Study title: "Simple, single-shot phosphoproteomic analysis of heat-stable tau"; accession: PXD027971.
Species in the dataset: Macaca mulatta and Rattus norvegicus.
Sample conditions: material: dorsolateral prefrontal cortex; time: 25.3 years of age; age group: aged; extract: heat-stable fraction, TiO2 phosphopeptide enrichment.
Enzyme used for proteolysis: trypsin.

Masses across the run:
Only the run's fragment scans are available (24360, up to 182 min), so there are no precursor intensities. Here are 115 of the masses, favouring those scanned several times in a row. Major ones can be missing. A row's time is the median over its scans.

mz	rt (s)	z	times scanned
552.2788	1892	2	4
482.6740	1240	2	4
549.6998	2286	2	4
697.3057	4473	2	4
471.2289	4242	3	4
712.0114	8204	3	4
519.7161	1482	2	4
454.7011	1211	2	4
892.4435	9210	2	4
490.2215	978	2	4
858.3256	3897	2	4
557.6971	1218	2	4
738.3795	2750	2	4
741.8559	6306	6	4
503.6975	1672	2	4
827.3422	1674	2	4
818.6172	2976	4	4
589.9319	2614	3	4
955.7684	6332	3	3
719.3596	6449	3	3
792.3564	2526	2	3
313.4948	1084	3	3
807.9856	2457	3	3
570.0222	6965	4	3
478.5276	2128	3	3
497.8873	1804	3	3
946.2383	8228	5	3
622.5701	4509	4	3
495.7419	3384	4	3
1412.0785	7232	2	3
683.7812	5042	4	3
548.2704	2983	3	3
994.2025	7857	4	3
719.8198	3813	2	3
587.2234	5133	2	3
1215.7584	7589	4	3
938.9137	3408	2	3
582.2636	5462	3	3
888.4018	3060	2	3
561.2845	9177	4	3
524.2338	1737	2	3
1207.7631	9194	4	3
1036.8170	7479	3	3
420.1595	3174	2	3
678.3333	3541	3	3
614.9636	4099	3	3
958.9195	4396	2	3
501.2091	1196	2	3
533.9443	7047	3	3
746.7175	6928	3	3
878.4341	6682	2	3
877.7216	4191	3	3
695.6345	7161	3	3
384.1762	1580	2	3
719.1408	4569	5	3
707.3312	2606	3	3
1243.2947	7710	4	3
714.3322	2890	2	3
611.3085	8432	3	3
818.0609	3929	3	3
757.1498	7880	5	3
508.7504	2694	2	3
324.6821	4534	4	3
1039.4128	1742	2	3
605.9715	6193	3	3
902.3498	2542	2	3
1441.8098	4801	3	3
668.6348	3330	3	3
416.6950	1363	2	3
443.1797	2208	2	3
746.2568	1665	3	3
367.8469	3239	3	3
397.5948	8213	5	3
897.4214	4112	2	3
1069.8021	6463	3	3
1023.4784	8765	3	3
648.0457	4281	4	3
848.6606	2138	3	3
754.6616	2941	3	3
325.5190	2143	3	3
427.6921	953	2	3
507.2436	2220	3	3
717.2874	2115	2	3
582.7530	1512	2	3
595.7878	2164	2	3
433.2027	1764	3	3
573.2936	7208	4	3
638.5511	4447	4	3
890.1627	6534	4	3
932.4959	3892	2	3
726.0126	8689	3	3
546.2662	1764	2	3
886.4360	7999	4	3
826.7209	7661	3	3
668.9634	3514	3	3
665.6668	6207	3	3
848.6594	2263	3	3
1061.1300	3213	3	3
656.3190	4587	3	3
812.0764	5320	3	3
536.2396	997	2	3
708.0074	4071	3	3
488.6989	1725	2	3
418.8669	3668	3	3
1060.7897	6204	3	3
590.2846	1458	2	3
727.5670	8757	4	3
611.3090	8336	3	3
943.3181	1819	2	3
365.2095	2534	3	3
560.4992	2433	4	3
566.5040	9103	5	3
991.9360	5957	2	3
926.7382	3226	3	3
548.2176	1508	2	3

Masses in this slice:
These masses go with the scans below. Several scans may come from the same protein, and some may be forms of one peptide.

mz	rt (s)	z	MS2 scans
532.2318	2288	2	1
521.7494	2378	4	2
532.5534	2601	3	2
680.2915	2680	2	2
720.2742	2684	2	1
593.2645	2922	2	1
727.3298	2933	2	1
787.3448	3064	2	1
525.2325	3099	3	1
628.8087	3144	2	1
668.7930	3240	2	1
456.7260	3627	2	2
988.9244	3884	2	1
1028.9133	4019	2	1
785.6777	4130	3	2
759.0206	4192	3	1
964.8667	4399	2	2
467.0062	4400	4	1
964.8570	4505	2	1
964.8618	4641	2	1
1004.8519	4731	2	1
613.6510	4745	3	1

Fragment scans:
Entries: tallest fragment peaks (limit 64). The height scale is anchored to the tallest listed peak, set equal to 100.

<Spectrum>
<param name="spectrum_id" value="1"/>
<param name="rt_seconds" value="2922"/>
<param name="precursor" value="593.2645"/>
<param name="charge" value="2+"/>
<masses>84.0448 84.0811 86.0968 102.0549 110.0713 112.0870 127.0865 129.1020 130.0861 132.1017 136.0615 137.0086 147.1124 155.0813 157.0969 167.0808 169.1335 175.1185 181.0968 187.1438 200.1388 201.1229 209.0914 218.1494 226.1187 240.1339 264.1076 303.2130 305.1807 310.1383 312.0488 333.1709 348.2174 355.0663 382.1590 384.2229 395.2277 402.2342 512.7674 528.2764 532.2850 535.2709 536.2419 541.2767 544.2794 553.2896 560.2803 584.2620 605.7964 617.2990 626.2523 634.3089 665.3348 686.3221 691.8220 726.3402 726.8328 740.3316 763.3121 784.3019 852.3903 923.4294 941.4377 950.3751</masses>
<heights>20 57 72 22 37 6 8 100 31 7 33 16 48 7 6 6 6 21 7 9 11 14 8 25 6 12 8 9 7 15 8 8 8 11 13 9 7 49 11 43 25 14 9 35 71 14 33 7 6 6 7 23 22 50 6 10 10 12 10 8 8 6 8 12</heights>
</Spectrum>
Fragment annotation: [(147.1124, "y1+"), (218.1494, "y2+"), (305.1807, "y3+"), (402.2342, "y4+"), (626.2523, "y6+"), (763.3121, "y7+"), (382.1590, "y7++"), (209.0914, "b2+"), (310.1383, "b3+"), (560.2803, "b5+"), (617.2990, "b6+"), (784.3019, "b7+"), (129.1020, "y1-H2O+"), (130.0861, "y1-NH3+"), (200.1388, "y2-H2O+"), (201.1229, "y2-NH3+"), (384.2229, "y4-H2O+"), (528.2764, "y6-H3PO4+"), (665.3348, "y7-H3PO4+"), (333.1709, "y7-H3PO4++"), (686.3221, "b7-H3PO4+"), (950.3751, "b9-H2O+"), (941.4377, "b10-H3PO4+"), (84.0448, "a1+"), (181.0968, "a2+"), (532.2850, "a5+"), (544.2794, "precursor-H3PO4++"), (584.2620, "precursor-H2O++"), (84.0811, "immonium K-NH3"), (86.0968, "immonium L/I"), (110.0713, "immonium H")]
Possible sequences:
1. [-17.0265]-QPTLHGS[+79.9663]PSAK (prob. 90%)

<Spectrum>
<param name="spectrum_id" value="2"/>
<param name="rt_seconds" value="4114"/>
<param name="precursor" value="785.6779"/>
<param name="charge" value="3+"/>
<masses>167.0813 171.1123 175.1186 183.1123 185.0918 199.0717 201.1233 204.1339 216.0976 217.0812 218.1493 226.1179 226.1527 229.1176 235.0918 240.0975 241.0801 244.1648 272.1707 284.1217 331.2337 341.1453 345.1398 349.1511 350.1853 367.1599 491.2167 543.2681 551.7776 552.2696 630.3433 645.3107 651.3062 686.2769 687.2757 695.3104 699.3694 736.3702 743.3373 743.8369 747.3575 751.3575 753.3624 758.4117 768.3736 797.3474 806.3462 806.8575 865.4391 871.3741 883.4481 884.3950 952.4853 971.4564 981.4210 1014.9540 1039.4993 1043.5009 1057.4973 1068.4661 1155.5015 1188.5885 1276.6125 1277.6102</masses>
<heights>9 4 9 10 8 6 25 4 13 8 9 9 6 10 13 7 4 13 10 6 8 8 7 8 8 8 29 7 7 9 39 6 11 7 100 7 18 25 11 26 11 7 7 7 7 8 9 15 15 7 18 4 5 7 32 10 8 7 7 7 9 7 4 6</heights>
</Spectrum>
Fragment annotation: [(218.1493, "y2+"), (331.2337, "y3+"), (630.3433, "y6+"), (797.3474, "y7+"), (981.4210, "y9+"), (491.2167, "y9++"), (1068.4661, "y10+"), (1155.5015, "y11+"), (686.2769, "y18+++"), (171.1123, "b2+"), (201.1233, "y2-NH3+"), (699.3694, "y7-H3PO4+"), (350.1853, "y7-H3PO4++"), (883.4481, "y9-H3PO4+"), (758.4117, "b7-H3PO4+"), (551.7776, "b10-H3PO4++"), (1276.6125, "b12-H3PO4+"), (345.1398, "SQE internal")]
Possible sequences:
1. GLKKDS[+79.9663]FSQESSPSS[+79.9663]PSDLAK (prob. 50%)
2. GLKKDSFS[+79.9663]QESSPSS[+79.9663]PSDLAK (prob. 35%)

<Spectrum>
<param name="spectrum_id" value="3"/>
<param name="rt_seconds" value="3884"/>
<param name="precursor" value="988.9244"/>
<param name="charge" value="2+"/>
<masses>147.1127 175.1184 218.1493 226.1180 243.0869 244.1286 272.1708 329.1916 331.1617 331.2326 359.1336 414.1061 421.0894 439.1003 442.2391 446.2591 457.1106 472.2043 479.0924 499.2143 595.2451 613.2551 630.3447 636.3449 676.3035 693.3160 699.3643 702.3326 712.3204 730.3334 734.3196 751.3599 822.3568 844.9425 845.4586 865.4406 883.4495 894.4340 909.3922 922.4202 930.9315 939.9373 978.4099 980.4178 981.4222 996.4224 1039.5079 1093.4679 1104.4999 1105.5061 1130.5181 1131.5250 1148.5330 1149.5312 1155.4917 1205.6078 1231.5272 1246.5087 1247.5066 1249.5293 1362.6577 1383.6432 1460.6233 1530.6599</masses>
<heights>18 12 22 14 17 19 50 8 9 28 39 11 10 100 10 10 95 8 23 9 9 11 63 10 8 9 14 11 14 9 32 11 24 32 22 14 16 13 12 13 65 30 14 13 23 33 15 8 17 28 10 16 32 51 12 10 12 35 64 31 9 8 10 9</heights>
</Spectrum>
Fragment annotation: [(147.1127, "y1+"), (218.1493, "y2+"), (331.2326, "y3+"), (446.2591, "y4+"), (630.3447, "y6+"), (981.4222, "y9+"), (1155.4917, "y11+"), (244.1286, "b2+"), (331.1617, "b3+"), (693.3160, "b6+"), (822.3568, "b7+"), (909.3922, "b8+"), (996.4224, "b9+"), (1093.4679, "b10+"), (699.3643, "y7-H3PO4+"), (883.4495, "y9-H3PO4+"), (226.1180, "b2-H2O+"), (978.4099, "b9-H2O+"), (1249.5293, "b12-H3PO4+"), (939.9373, "precursor-H3PO4++"), (980.4178, "precursor-NH3++")]
Possible sequences:
1. KDSFSQESSPSS[+79.9663]PSDLAK (prob. 90%)

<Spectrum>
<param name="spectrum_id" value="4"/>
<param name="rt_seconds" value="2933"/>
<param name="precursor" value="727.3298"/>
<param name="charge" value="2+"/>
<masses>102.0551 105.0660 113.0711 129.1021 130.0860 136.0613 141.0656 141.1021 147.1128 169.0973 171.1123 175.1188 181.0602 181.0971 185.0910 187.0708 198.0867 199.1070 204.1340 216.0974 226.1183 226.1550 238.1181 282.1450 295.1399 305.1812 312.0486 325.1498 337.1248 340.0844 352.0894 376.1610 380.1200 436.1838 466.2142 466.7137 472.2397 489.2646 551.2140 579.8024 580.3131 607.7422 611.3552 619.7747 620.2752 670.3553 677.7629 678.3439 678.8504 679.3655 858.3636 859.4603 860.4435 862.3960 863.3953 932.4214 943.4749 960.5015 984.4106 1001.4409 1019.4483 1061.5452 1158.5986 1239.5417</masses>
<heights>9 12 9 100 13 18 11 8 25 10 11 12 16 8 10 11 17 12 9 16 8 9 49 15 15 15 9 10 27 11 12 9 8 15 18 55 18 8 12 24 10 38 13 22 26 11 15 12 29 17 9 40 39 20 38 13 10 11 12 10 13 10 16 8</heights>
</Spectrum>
Fragment annotation: [(147.1128, "y1+"), (204.1340, "y2+"), (305.1812, "y3+"), (960.5015, "y9+"), (1061.5452, "y10+"), (1158.5986, "y11+"), (579.8024, "y11++"), (129.1021, "y1-H2O+"), (130.0860, "y1-NH3+"), (943.4749, "y9-NH3+"), (472.2397, "y9-NH3++"), (198.0867, "b2-H3PO4+"), (295.1399, "b3-H3PO4+"), (678.3439, "precursor-H3PO4++"), (102.0551, "immonium E")]
Possible sequences:
1. S[+79.9663]QPTTPQETVTGK (prob. 99%)

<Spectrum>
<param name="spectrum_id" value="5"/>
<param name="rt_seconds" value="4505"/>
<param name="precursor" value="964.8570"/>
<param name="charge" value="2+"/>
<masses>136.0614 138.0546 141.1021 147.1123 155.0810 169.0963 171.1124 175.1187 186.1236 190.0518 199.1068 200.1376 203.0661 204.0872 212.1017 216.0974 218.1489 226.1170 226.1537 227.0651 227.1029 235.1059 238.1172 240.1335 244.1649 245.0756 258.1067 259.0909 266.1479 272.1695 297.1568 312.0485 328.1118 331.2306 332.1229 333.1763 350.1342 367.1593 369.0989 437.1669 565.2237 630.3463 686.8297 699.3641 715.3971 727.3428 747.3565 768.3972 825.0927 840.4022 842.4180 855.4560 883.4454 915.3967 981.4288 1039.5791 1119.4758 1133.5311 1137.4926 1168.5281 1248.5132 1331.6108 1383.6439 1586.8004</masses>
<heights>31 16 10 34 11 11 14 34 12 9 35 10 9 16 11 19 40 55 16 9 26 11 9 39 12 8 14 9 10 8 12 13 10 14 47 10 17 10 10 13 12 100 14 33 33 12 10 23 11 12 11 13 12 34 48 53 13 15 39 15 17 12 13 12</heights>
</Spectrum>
Relative to scan 3, the neutral mass is about 48.13 Da lighter. The peaks in common include scan 3's y1+, y2+, y3+, y6+ and y9+.
Fragment annotation: [(147.1123, "y1+"), (218.1489, "y2+"), (331.2306, "y3+"), (630.3463, "y6+"), (981.4288, "y9+"), (203.0661, "b2+"), (350.1342, "b3+"), (437.1669, "b4+"), (565.2237, "b5+"), (200.1376, "y2-H2O+"), (699.3641, "y7-H3PO4+"), (883.4454, "y9-H3PO4+"), (1137.4926, "y11-H3PO4+"), (332.1229, "b3-H2O+")]
Possible sequences:
1. DSFSQESS[+79.9663]PSS[+79.9663]PSDLAK (prob. 65%)
2. DSFSQES[+79.9663]SPSS[+79.9663]PSDLAK (prob. 20%)

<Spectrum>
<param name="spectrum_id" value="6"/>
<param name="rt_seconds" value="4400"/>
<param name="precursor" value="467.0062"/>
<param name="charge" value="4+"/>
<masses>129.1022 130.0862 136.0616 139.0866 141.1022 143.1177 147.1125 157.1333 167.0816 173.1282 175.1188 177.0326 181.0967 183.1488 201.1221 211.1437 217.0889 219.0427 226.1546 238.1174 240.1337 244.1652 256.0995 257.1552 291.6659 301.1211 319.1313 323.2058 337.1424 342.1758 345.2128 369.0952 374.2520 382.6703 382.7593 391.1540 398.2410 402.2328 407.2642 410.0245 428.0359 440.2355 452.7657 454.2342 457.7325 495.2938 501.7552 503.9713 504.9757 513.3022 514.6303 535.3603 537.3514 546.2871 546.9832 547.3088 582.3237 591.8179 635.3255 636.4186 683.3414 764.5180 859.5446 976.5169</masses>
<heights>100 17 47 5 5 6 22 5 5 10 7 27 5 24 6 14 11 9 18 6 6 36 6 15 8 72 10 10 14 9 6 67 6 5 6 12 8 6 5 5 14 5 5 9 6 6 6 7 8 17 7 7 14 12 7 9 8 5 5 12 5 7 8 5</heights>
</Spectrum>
Fragment annotation: [(147.1125, "y1+"), (402.2328, "y4+"), (546.2871, "y6+"), (683.3414, "y7+"), (342.1758, "y7++"), (226.1546, "b2+"), (323.2058, "b3+"), (535.3603, "b5+"), (129.1022, "y1-H2O+"), (130.0862, "y1-NH3+"), (201.1221, "y2-NH3+"), (440.2355, "y9-H3PO4++"), (976.5169, "y10-H3PO4+")]
Possible sequences:
1. KPPLVKQPT[+79.9663]LHGSPSAK (prob. 90%)

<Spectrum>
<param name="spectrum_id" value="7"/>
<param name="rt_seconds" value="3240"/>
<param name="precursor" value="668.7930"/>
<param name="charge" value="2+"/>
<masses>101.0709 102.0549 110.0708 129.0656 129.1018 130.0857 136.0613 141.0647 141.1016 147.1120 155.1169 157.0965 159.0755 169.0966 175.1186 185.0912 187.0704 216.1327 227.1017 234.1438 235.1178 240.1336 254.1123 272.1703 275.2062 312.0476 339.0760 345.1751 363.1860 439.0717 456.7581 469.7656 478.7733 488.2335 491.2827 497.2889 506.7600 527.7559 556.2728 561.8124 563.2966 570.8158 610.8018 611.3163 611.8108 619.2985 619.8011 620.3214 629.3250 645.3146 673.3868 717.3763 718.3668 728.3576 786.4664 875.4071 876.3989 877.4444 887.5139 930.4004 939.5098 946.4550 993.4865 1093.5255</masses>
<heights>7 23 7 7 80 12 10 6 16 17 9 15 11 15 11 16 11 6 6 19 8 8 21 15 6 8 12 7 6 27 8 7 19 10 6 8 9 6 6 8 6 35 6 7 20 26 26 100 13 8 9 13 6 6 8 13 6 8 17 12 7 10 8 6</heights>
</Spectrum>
Fragment annotation: [(147.1120, "y1+"), (234.1438, "y2+"), (363.1860, "y3+"), (491.2827, "y4+"), (185.0912, "b2+"), (129.1018, "y1-H2O+"), (130.0857, "y1-NH3+"), (216.1327, "y2-H2O+"), (345.1751, "y3-H2O+"), (673.3868, "y6-H3PO4+"), (786.4664, "y7-H3PO4+"), (887.5139, "y8-H3PO4+"), (527.7559, "y9-H3PO4++"), (254.1123, "b3-H3PO4+"), (157.0965, "a2+"), (619.8011, "precursor-H3PO4++"), (102.0549, "immonium E")]
Possible sequences:
1. SPS[+79.9663]TIS[+79.9663]LKESK (prob. 95%)

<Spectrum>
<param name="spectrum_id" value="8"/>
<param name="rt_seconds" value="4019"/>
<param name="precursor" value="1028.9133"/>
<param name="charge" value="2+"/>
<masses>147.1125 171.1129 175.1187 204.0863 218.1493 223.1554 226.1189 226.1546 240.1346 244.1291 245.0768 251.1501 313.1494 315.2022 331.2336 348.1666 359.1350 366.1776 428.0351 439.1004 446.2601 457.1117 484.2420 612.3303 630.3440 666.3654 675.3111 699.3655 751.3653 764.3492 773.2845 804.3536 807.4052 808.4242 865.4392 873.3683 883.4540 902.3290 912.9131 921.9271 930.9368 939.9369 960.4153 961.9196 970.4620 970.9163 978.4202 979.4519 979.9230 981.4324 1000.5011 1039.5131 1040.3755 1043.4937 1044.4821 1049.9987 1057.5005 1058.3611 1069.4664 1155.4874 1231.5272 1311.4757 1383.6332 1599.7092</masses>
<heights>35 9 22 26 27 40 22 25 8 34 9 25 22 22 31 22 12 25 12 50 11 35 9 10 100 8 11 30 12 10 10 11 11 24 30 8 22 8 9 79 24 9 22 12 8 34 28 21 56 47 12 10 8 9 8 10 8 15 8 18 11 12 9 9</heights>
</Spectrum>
Relative to scan 3, the neutral mass is about 79.98 Da heavier. Recurring here: that scan's b2+, y1+, y2+, y3+, y4+, y6+, y9+ and y11+. Moved by the same mass: that scan's b6+ to 773.2845, b7+ to 902.3290.
Fragment annotation: [(147.1125, "y1+"), (218.1493, "y2+"), (331.2336, "y3+"), (446.2601, "y4+"), (630.3440, "y6+"), (981.4324, "y9+"), (1155.4874, "y11+"), (244.1291, "b2+"), (773.2845, "b6+"), (902.3290, "b7+"), (612.3303, "y6-H2O+"), (699.3655, "y7-H3PO4+"), (883.4540, "y9-H3PO4+"), (226.1189, "b2-H2O+"), (313.1494, "b3-H3PO4+"), (675.3111, "b6-H3PO4+"), (804.3536, "b7-H3PO4+"), (978.4202, "b9-H3PO4+"), (979.9230, "precursor-H3PO4++"), (484.2420, "PSDLA internal")]
Possible sequences:
1. KDS[+79.9663]FSQESSPSS[+79.9663]PSDLAK (prob. 80%)
2. KDSFS[+79.9663]QESSPSS[+79.9663]PSDLAK (prob. 15%)

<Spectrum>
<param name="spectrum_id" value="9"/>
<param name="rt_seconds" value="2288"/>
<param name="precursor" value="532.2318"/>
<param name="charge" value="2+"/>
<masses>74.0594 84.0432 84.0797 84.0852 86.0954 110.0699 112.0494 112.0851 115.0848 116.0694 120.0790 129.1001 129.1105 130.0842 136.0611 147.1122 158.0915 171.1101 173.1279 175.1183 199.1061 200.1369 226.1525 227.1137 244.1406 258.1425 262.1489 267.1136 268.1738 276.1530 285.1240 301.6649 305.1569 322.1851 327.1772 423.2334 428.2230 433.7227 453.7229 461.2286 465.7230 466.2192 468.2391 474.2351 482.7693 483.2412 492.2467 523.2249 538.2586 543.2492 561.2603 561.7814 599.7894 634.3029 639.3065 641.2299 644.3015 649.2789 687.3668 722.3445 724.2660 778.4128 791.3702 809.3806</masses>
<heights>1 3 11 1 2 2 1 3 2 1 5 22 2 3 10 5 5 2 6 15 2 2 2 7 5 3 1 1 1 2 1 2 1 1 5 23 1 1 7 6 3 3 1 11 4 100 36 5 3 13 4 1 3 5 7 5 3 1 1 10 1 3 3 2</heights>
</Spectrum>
Fragment annotation: [(175.1183, "y1+"), (322.1851, "y2+"), (423.2334, "y3+"), (538.2586, "y4+"), (639.3065, "y5+"), (244.1406, "b2+"), (641.2299, "b5+"), (158.0915, "y1-NH3+"), (305.1569, "y2-NH3+"), (722.3445, "y6-H3PO4+"), (227.1137, "b2-NH3+"), (327.1772, "b3-H3PO4+"), (428.2230, "b4-H3PO4+"), (543.2492, "b5-H3PO4+"), (644.3015, "b6-H3PO4+"), (724.2660, "b6-H2O+"), (791.3702, "b7-H3PO4+"), (483.2412, "precursor-H3PO4++"), (523.2249, "precursor-H2O++"), (74.0594, "immonium T"), (112.0851, "immonium R-NH3"), (120.0790, "immonium F")]
Possible sequences:
1. SRT[+79.9663]TDTFR (prob. 98%)

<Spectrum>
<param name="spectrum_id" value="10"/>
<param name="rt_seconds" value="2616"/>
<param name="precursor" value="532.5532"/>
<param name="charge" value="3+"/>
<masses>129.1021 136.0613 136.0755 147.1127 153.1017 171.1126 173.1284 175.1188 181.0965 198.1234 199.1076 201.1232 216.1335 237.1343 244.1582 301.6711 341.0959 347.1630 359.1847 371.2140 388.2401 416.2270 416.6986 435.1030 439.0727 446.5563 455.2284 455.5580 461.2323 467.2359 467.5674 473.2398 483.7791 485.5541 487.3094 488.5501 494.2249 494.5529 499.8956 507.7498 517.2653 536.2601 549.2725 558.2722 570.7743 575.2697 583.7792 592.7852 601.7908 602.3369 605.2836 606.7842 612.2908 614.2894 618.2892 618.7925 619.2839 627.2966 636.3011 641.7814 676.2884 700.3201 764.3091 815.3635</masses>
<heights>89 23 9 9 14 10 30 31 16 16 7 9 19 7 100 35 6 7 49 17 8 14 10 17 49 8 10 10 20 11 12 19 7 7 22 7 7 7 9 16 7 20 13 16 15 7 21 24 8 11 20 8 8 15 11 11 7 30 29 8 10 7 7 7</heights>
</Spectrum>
Fragment annotation: [(175.1188, "y1+"), (388.2401, "y3+"), (487.3094, "y4+"), (244.1582, "y4++"), (602.3369, "y5+"), (301.6711, "y5++"), (359.1847, "y6++"), (416.6986, "y7++"), (473.2398, "y8++"), (216.1335, "b2+"), (371.2140, "y3-NH3+"), (815.3635, "y7-NH3+"), (507.7498, "y9-H3PO4++"), (558.2722, "y10-H3PO4++"), (198.1234, "b2-H2O+"), (199.1076, "b2-NH3+"), (499.8956, "precursor-H3PO4+++")]
Possible sequences:
1. KSS[+79.9663]TS[+79.9663]IDDDVGRR (prob. 75%)
2. KS[+79.9663]STS[+79.9663]IDDDVGRR (prob. 15%)

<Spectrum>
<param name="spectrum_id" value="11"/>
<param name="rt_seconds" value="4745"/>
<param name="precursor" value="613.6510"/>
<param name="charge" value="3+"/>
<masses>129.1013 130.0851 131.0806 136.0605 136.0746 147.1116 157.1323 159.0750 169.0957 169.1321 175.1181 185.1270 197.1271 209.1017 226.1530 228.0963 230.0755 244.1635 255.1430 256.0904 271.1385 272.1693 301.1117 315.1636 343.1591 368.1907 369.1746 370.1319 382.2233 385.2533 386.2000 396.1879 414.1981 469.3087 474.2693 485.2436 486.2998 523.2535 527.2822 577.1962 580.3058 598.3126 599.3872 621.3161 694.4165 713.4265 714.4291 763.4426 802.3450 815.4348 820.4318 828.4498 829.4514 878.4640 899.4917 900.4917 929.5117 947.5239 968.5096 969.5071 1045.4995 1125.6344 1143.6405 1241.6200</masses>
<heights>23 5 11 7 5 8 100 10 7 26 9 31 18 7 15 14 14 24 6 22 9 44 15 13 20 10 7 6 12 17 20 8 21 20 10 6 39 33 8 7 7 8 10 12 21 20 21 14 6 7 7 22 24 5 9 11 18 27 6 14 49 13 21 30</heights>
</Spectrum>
Fragment annotation: [(147.1116, "y1+"), (244.1635, "y2+"), (469.3087, "y4+"), (694.4165, "y6+"), (1045.4995, "y9+"), (523.2535, "y9++"), (1241.6200, "y11+"), (621.3161, "y11++"), (185.1270, "b2+"), (414.1981, "b5+"), (527.2822, "b6+"), (598.3126, "b7+"), (129.1013, "y1-H2O+"), (130.0851, "y1-NH3+"), (226.1530, "y2-H2O+"), (763.4426, "y7-H3PO4+"), (382.2233, "y7-H3PO4++"), (947.5239, "y9-H3PO4+"), (474.2693, "y9-H3PO4++"), (1143.6405, "y11-H3PO4+"), (396.1879, "b5-H2O+"), (580.3058, "b7-H2O+"), (157.1323, "a2+"), (386.2000, "a5+"), (169.0957, "AP internal"), (169.1321, "PV-CO internal"), (197.1271, "PV internal"), (230.0755, "GGD internal"), (343.1591, "LGGD internal"), (577.1962, "PSS[+79.9663]PQ internal")]
Possible sequences:
1. ALGGDLAPVPSS[+79.9663]PQPKPK (prob. 99%)

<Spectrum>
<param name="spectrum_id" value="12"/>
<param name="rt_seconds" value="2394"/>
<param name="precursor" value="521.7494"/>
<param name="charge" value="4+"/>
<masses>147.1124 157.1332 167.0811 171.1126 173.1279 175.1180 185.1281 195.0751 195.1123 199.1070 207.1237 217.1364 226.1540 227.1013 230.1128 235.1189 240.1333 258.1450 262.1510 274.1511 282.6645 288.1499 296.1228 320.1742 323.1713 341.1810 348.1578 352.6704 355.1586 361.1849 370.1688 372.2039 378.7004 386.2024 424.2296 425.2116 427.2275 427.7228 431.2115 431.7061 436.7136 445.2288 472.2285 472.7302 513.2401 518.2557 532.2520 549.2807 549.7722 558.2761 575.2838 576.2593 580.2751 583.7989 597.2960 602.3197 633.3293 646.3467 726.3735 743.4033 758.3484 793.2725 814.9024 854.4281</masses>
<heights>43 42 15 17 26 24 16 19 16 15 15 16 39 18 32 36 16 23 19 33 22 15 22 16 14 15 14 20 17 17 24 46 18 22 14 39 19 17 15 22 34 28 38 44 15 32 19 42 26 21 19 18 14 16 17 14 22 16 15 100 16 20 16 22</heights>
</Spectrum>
Fragment annotation: [(147.1124, "y1+"), (518.2557, "y4+"), (646.3467, "y5+"), (743.4033, "y6+"), (372.2039, "y6++"), (549.2807, "y9++"), (576.2593, "y14+++"), (361.1849, "b6++"), (274.1511, "b7+++"), (258.1450, "y2-NH3+"), (386.2024, "y3-NH3+"), (726.3735, "y6-NH3+"), (854.4281, "y7-NH3+"), (427.2275, "y7-H2O++"), (427.7228, "y7-NH3++"), (583.7989, "y10-H3PO4++"), (633.3293, "y11-H3PO4++"), (814.9024, "y14-H3PO4++"), (341.1810, "b3-NH3+"), (575.2838, "b5-NH3+"), (288.1499, "b5-NH3++"), (352.6704, "b6-NH3++"), (445.2288, "b8-H3PO4++"), (558.2761, "b10-H3PO4++"), (199.1070, "PE-CO internal"), (207.1237, "PH-CO internal"), (226.1540, "PK internal"), (227.1013, "PE internal"), (230.1128, "TQ internal"), (235.1189, "PH internal"), (355.1586, "PEQ internal"), (597.2960, "PKDQQ internal")]
Possible sequences:
1. KTQPHEVS[+79.9663]PEQPKDQQK (prob. 99%)

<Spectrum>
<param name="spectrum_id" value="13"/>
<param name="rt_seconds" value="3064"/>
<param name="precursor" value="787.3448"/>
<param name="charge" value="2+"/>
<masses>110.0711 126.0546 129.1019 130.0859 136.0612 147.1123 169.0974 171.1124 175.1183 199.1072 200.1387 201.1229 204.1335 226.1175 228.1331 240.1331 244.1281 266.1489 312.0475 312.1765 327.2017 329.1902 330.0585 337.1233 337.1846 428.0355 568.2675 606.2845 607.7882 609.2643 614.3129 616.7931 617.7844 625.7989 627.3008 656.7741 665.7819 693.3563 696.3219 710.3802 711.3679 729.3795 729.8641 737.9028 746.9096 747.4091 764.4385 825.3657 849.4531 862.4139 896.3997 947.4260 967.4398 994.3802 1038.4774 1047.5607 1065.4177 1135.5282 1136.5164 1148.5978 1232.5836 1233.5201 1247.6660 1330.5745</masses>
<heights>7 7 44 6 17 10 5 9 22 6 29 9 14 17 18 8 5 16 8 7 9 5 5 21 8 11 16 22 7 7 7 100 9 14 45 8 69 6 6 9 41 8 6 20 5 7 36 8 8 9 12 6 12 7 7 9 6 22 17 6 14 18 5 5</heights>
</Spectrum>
Fragment annotation: [(175.1183, "y1+"), (312.1765, "y2+"), (627.3008, "y5+"), (994.3802, "y8+"), (1065.4177, "y9+"), (665.7819, "y12++"), (244.1281, "b3+"), (696.3219, "y6-H3PO4+"), (825.3657, "y7-H3PO4+"), (896.3997, "y8-H3PO4+"), (967.4398, "y9-H3PO4+"), (1038.4774, "y10-H3PO4+"), (1135.5282, "y11-H3PO4+"), (568.2675, "y11-H3PO4++"), (1232.5836, "y12-H3PO4+"), (616.7931, "y12-H3PO4++"), (656.7741, "y12-H2O++"), (226.1175, "b3-H2O+"), (169.0974, "PA internal"), (240.1331, "PAA internal"), (266.1489, "PPA internal"), (337.1846, "PPAA internal"), (110.0711, "immonium H")]
Possible sequences:
1. GSVPPAAAES[+79.9663]PSMHR (prob. 99%)

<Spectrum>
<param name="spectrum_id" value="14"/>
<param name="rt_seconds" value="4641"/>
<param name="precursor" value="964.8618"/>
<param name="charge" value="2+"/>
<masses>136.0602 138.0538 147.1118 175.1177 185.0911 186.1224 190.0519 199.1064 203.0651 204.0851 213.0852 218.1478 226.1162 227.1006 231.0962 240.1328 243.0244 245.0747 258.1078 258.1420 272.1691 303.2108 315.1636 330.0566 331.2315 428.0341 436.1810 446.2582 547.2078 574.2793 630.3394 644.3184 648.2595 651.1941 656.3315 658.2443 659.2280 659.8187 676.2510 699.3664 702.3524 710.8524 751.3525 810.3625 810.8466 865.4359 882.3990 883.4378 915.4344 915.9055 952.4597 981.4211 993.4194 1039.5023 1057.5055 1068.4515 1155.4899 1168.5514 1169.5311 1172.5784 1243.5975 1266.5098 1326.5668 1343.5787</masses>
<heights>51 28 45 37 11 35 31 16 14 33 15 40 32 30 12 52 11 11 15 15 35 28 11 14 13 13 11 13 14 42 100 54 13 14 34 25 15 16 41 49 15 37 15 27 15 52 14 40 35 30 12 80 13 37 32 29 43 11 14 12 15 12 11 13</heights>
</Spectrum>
Against scan 3, this peptide measures about 48.13 Da lighter. Recurring here: that scan's y1+, y2+, y3+, y4+, y6+, y9+ and y11+.
Fragment annotation: [(147.1118, "y1+"), (218.1478, "y2+"), (331.2315, "y3+"), (446.2582, "y4+"), (630.3394, "y6+"), (981.4211, "y9+"), (1068.4515, "y10+"), (1155.4899, "y11+"), (203.0651, "b2+"), (699.3664, "y7-H3PO4+"), (883.4378, "y9-H3PO4+"), (1057.5055, "y11-H3PO4+"), (1266.5098, "y12-H2O+"), (547.2078, "b5-H3PO4+"), (676.2510, "b6-H3PO4+"), (651.1941, "PSS[+79.9663]PSD internal")]
Possible sequences:
1. DSFS[+79.9663]QESSPSS[+79.9663]PSDLAK (prob. 90%)

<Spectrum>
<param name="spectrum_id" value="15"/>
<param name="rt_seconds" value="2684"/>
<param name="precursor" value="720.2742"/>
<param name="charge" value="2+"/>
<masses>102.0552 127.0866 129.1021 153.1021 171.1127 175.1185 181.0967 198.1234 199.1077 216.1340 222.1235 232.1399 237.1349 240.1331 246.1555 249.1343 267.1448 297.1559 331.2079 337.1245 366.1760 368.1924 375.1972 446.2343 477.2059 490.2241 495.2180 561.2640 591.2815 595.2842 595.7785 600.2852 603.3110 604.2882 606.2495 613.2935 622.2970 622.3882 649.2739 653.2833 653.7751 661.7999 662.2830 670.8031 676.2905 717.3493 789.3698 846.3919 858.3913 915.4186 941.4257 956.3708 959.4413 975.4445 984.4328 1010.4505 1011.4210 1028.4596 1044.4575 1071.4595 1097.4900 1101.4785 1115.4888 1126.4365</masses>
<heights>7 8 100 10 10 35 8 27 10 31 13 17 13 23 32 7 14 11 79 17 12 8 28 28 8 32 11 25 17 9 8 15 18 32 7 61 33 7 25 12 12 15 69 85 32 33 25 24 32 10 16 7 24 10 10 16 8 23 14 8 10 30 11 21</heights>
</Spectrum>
Fragment annotation: [(175.1185, "y1+"), (232.1399, "y2+"), (331.2079, "y3+"), (446.2343, "y4+"), (561.2640, "y5+"), (676.2905, "y6+"), (789.3698, "y7+"), (956.3708, "y8+"), (216.1340, "b2+"), (858.3913, "y8-H3PO4+"), (959.4413, "y9-H3PO4+"), (1126.4365, "y10-H3PO4+"), (198.1234, "b2-H2O+"), (199.1077, "b2-NH3+")]
Possible sequences:
1. KSS[+79.9663]TS[+79.9663]IDDDVGR (prob. 95%)

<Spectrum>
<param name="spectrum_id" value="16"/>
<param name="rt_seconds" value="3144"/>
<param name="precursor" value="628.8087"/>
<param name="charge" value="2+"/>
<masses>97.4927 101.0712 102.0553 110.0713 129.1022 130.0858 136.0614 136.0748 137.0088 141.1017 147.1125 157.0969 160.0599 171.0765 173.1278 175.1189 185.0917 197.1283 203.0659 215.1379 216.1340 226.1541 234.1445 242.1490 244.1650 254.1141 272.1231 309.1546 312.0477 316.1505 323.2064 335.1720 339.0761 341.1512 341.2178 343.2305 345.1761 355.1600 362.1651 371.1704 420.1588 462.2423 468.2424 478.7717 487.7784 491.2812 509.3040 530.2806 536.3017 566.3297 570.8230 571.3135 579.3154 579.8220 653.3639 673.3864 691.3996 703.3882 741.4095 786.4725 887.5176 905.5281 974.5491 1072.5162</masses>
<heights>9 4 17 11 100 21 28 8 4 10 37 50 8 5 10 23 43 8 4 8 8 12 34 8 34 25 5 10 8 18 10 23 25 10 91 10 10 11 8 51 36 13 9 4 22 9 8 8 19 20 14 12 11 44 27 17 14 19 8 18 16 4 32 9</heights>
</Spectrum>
Relative to scan 7, this peptide measures about 79.97 Da lighter. The peaks in common include scan 7's b2+, y1+, y2+ and y4+.
Fragment annotation: [(147.1125, "y1+"), (234.1445, "y2+"), (491.2812, "y4+"), (1072.5162, "y9+"), (185.0917, "b2+"), (272.1231, "b3+"), (129.1022, "y1-H2O+"), (130.0858, "y1-NH3+"), (216.1340, "y2-H2O+"), (345.1761, "y3-H2O+"), (673.3864, "y6-H3PO4+"), (786.4725, "y7-H3PO4+"), (887.5176, "y8-H3PO4+"), (974.5491, "y9-H3PO4+"), (487.7784, "y9-H3PO4++"), (536.3017, "y10-H3PO4++"), (254.1141, "b3-H2O+"), (355.1600, "b4-H2O+"), (468.2424, "b5-H2O+"), (157.0969, "a2+"), (579.8220, "precursor-H3PO4++"), (102.0553, "immonium E")]
Possible sequences:
1. SPSTIS[+79.9663]LKESK (prob. 65%)
2. SPST[+79.9663]ISLKESK (prob. 20%)
3. SPS[+79.9663]TISLKESK (prob. 15%)

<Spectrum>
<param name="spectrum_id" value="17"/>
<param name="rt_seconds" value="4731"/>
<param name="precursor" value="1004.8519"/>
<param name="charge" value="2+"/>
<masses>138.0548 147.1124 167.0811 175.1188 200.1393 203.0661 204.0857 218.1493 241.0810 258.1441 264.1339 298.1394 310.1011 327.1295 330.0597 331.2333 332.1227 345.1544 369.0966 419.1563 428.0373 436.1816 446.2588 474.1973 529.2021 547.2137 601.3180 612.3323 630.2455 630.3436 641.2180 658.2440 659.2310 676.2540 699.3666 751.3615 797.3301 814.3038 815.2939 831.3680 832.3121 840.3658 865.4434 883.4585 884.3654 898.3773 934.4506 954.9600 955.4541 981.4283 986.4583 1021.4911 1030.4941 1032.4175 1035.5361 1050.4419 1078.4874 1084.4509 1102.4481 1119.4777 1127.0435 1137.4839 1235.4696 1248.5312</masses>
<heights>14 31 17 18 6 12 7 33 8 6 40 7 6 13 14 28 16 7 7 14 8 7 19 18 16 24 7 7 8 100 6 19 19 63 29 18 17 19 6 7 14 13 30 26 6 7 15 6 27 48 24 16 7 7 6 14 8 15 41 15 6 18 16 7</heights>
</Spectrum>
Compared with scan 14, the neutral mass is about 79.98 Da heavier. Shared peaks include scan 14's b2+, y1+, y2+, y3+, y4+, y6+ and y9+. Moved by the same mass: that scan's y11+ to 1235.4696.
Fragment annotation: [(147.1124, "y1+"), (218.1493, "y2+"), (331.2333, "y3+"), (446.2588, "y4+"), (630.3436, "y6+"), (884.3654, "y8+"), (981.4283, "y9+"), (1235.4696, "y11+"), (203.0661, "b2+"), (200.1393, "y2-H2O+"), (612.3323, "y6-H2O+"), (699.3666, "y7-H3PO4+"), (883.4585, "y9-H3PO4+"), (1050.4419, "y10-H3PO4+"), (1137.4839, "y11-H3PO4+"), (332.1227, "b3-H2O+"), (419.1563, "b4-H3PO4+"), (547.2137, "b5-H3PO4+"), (676.2540, "b6-H3PO4+")]
Possible sequences:
1. DSFS[+79.9663]QESS[+79.9663]PSS[+79.9663]PSDLAK (prob. 90%)

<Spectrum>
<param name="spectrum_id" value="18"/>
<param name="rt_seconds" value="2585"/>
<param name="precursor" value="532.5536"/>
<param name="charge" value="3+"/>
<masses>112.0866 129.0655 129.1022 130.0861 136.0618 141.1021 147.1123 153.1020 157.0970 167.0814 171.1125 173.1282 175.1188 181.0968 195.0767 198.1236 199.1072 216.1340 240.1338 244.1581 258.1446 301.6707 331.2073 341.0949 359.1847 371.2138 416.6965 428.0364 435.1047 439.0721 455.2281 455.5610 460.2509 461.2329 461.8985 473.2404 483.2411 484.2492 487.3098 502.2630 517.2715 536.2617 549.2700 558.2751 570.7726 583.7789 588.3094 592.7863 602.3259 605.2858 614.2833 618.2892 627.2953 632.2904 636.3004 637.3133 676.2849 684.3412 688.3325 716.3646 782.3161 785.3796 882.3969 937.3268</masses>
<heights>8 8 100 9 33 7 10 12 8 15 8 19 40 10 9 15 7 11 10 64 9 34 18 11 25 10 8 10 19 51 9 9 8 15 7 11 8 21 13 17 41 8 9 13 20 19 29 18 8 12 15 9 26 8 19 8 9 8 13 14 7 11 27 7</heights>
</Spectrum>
Against scan 15, this peptide measures about 156.11 Da heavier. The peaks in common include scan 15's b2+ and y1+. Moved by the same mass: that scan's y3+ to 487.3098 (y4+ here).
Fragment annotation: [(175.1188, "y1+"), (487.3098, "y4+"), (244.1581, "y4++"), (301.6707, "y5++"), (359.1847, "y6++"), (416.6965, "y7++"), (473.2404, "y8++"), (216.1340, "b2+"), (371.2138, "y3-NH3+"), (558.2751, "y10-H3PO4++"), (198.1236, "b2-H2O+"), (199.1072, "b2-NH3+"), (112.0866, "immonium R-NH3")]
Possible sequences:
1. KSS[+79.9663]TS[+79.9663]IDDDVGRR (prob. 60%)
2. KSS[+79.9663]T[+79.9663]SIDDDVGRR (prob. 35%)

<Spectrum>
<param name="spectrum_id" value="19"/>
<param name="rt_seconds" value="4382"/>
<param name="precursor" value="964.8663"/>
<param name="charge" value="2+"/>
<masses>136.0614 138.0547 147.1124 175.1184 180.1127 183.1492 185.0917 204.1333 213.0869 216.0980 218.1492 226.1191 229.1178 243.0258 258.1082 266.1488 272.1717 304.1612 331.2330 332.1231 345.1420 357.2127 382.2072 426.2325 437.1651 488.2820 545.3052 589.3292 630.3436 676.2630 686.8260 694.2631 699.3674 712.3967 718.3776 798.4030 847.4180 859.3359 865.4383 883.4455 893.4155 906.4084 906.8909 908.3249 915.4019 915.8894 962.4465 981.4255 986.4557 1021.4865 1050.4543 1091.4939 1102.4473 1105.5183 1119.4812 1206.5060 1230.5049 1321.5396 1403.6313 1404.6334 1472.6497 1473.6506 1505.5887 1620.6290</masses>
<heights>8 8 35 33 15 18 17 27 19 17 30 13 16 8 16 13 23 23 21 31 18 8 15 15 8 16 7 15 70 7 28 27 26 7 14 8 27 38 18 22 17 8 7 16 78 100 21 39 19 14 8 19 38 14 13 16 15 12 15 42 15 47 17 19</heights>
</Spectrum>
Same precursor as scan 14, but 4 min earlier. A modification may sit on another residue here, which would move the fragments between the two sites. Recurring here: that scan's y1+, y2+, y3+, y6+ and y9+.
Fragment annotation: [(147.1124, "y1+"), (218.1492, "y2+"), (331.2330, "y3+"), (630.3436, "y6+"), (981.4255, "y9+"), (437.1651, "b4+"), (694.2631, "b6+"), (699.3674, "y7-H3PO4+"), (883.4455, "y9-H3PO4+"), (1050.4543, "y10-H3PO4+"), (332.1231, "b3-H2O+"), (345.1420, "SQE internal")]
Possible sequences:
1. DSFSQESS[+79.9663]PSS[+79.9663]PSDLAK (prob. 85%)
2. DSFSQES[+79.9663]SPSS[+79.9663]PSDLAK (prob. 10%)

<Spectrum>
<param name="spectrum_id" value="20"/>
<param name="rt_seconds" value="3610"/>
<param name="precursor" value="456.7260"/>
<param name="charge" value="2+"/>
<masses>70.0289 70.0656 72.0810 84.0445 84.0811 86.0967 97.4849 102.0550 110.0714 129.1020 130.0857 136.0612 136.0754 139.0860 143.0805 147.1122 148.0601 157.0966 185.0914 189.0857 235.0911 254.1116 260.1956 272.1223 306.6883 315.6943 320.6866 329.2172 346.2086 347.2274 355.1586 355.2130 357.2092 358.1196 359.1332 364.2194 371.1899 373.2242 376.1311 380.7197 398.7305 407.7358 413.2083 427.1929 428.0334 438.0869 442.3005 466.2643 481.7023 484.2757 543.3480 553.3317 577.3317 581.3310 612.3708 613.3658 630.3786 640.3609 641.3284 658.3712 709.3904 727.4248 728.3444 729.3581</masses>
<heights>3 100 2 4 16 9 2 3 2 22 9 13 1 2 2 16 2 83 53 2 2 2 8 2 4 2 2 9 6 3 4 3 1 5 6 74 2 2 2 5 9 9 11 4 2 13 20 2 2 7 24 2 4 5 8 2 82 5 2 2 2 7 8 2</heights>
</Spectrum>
Fragment annotation: [(147.1122, "y1+"), (260.1956, "y2+"), (427.1929, "y3+"), (641.3284, "y5+"), (413.2083, "y7++"), (185.0914, "b2+"), (272.1223, "b3+"), (129.1020, "y1-H2O+"), (130.0857, "y1-NH3+"), (329.2172, "y3-H3PO4+"), (442.3005, "y4-H3PO4+"), (543.3480, "y5-H3PO4+"), (630.3786, "y6-H3PO4+"), (315.6943, "y6-H3PO4++"), (727.4248, "y7-H3PO4+"), (364.2194, "y7-H3PO4++"), (254.1116, "b3-H2O+"), (355.1586, "b4-H2O+"), (157.0966, "a2+"), (407.7358, "precursor-H3PO4++"), (189.0857, "ST internal"), (70.0656, "immonium P"), (84.0811, "immonium K-NH3"), (86.0967, "immonium L/I")]
Possible sequences:
1. SPSTIS[+79.9663]LK (prob. 90%)

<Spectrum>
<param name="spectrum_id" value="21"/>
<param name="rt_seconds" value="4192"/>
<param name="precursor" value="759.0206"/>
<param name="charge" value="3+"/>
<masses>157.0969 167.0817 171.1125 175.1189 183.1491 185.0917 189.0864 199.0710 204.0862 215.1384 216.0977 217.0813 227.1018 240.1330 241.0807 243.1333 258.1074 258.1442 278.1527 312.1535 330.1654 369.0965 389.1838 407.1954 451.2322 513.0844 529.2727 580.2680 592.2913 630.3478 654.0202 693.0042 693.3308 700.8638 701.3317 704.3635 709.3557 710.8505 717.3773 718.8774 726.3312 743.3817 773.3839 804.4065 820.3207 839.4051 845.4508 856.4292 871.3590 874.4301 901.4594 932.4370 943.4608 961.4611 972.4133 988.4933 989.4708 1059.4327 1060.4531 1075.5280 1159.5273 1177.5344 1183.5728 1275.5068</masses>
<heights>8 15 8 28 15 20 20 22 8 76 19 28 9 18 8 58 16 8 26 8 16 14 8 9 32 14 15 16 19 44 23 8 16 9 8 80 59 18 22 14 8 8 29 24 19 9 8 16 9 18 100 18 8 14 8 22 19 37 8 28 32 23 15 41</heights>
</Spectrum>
Fragment annotation: [(630.3478, "y6+"), (717.3773, "y7+"), (804.4065, "y8+"), (901.4594, "y9+"), (451.2322, "y9++"), (988.4933, "y10+"), (1075.5280, "y11+"), (171.1125, "b2+"), (258.1442, "y5-H2O++"), (701.3317, "y14-H3PO4++"), (845.4508, "b8-H3PO4+")]
Possible sequences:
1. GLKKDSFS[+79.9663]QESSPSSPSDLAK (prob. 60%)
2. GLKKDS[+79.9663]FSQESSPSSPSDLAK (prob. 25%)

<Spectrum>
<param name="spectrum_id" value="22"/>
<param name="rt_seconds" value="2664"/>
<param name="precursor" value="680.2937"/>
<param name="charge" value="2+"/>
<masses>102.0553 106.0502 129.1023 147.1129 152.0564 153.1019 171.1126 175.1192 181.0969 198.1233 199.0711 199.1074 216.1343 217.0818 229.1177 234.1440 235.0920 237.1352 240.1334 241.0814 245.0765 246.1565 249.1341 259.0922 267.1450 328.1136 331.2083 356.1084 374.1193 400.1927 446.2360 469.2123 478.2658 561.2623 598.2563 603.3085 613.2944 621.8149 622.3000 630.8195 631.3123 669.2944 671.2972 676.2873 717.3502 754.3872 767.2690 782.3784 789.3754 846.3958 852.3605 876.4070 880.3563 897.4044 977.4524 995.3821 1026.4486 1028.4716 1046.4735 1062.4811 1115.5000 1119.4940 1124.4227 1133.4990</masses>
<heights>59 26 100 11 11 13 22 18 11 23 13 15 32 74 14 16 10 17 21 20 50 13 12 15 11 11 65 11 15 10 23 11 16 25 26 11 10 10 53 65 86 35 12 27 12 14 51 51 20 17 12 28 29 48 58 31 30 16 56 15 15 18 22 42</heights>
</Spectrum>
Against scan 15, the neutral mass is about 79.96 Da lighter. The peaks in common include that scan's b2+, y1+, y3+, y4+, y5+, y6+ and y7+. Shifted by that mass: that scan's y8+ to 876.4070.
Fragment annotation: [(175.1192, "y1+"), (331.2083, "y3+"), (446.2360, "y4+"), (561.2623, "y5+"), (676.2873, "y6+"), (789.3754, "y7+"), (876.4070, "y8+"), (977.4524, "y9+"), (216.1343, "b2+"), (1046.4735, "y10-H3PO4+"), (1133.4990, "y11-H3PO4+"), (198.1233, "b2-H2O+"), (199.1074, "b2-NH3+")]
Possible sequences:
1. KSS[+79.9663]TSIDDDVGR (prob. 95%)

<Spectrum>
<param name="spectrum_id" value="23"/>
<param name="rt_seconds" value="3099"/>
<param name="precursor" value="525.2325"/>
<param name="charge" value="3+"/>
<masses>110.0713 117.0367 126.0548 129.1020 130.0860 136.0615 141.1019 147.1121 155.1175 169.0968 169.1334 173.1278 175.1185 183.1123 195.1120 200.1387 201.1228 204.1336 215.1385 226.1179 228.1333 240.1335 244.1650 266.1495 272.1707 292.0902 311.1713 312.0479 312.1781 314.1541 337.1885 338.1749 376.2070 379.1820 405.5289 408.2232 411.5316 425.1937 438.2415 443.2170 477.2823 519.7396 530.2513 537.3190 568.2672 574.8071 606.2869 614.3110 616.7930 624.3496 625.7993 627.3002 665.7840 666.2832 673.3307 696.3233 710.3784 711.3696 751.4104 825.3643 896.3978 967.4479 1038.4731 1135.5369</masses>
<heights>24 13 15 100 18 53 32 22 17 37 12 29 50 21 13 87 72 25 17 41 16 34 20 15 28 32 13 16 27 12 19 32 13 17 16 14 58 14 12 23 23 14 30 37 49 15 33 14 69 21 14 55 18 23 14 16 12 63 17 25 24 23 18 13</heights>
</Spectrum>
The same neutral mass as scan 13, in a different charge state. The peaks in common include that scan's y1+, y2+, y5+ and y12++.
Fragment annotation: [(175.1185, "y1+"), (312.1781, "y2+"), (443.2170, "y3+"), (530.2513, "y4+"), (627.3002, "y5+"), (314.1541, "y5++"), (665.7840, "y12++"), (696.3233, "y6-H3PO4+"), (825.3643, "y7-H3PO4+"), (896.3978, "y8-H3PO4+"), (967.4479, "y9-H3PO4+"), (1038.4731, "y10-H3PO4+"), (519.7396, "y10-H3PO4++"), (1135.5369, "y11-H3PO4+"), (568.2672, "y11-H3PO4++"), (616.7930, "y12-H3PO4++"), (226.1179, "b3-H2O+"), (240.1335, "PAA internal"), (266.1495, "PPA internal"), (311.1713, "PAAA internal"), (337.1885, "PPAA internal"), (408.2232, "PPAAA internal"), (110.0713, "immonium H"), (666.2832, "y12++ 13C")]
Possible sequences:
1. GSVPPAAAES[+79.9663]PSMHR (prob. 99%)

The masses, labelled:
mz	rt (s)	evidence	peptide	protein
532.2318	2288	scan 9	SRT[+79.9663]TDTFR	PCLO
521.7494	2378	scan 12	KTQPHEVS[+79.9663]PEQPKDQQK	PCLO
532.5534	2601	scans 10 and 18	KSS[+79.9663]TS[+79.9663]IDDDVGRR (site uncertain)	PCLO
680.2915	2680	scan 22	KSS[+79.9663]TSIDDDVGR	PCLO
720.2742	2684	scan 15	KSS[+79.9663]TS[+79.9663]IDDDVGR	PCLO
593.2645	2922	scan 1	[-17.0265]-QPTLHGS[+79.9663]PSAK	PCLO
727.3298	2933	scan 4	S[+79.9663]QPTTPQETVTGK	PCLO
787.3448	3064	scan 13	GSVPPAAAES[+79.9663]PSMHR	PCLO
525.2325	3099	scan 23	GSVPPAAAES[+79.9663]PSMHR	PCLO
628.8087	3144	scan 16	SPSTIS[+79.9663]LKESK (site uncertain)	PCLO
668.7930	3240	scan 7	SPS[+79.9663]TIS[+79.9663]LKESK	PCLO
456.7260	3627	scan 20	SPSTIS[+79.9663]LK	PCLO
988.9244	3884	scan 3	KDSFSQESSPSS[+79.9663]PSDLAK	PCLO
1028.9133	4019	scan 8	KDS[+79.9663]FSQESSPSS[+79.9663]PSDLAK (site uncertain)	PCLO
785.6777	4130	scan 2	GLKKDS[+79.9663]FSQESSPSS[+79.9663]PSDLAK (site uncertain)	PCLO
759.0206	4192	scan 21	GLKKDSFS[+79.9663]QESSPSSPSDLAK (site uncertain)	PCLO
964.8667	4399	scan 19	DSFSQESS[+79.9663]PSS[+79.9663]PSDLAK (site uncertain)	PCLO
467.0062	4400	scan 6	KPPLVKQPT[+79.9663]LHGSPSAK	PCLO
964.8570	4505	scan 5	DSFSQESS[+79.9663]PSS[+79.9663]PSDLAK (site uncertain)	PCLO
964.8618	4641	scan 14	DSFS[+79.9663]QESSPSS[+79.9663]PSDLAK	PCLO
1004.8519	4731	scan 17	DSFS[+79.9663]QESS[+79.9663]PSS[+79.9663]PSDLAK	PCLO
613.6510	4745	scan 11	ALGGDLAPVPSS[+79.9663]PQPKPK	PCLO

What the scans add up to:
- Scans 1, 2, 3, 4, 5, 6, 7, 8, 9, 10, 11, 12, 13, 14, 15, 16, 17, 18, 19, 20, 21, 22 and 23: 14 peptides of Protein piccolo (PCLO, F7HKA9). These scans cover residues 69-83, 113-120, 129-139, 625-642, 682-698, 896-908, 1369-1389, 1413-1429 and 1592-1604 of its 5181 residues.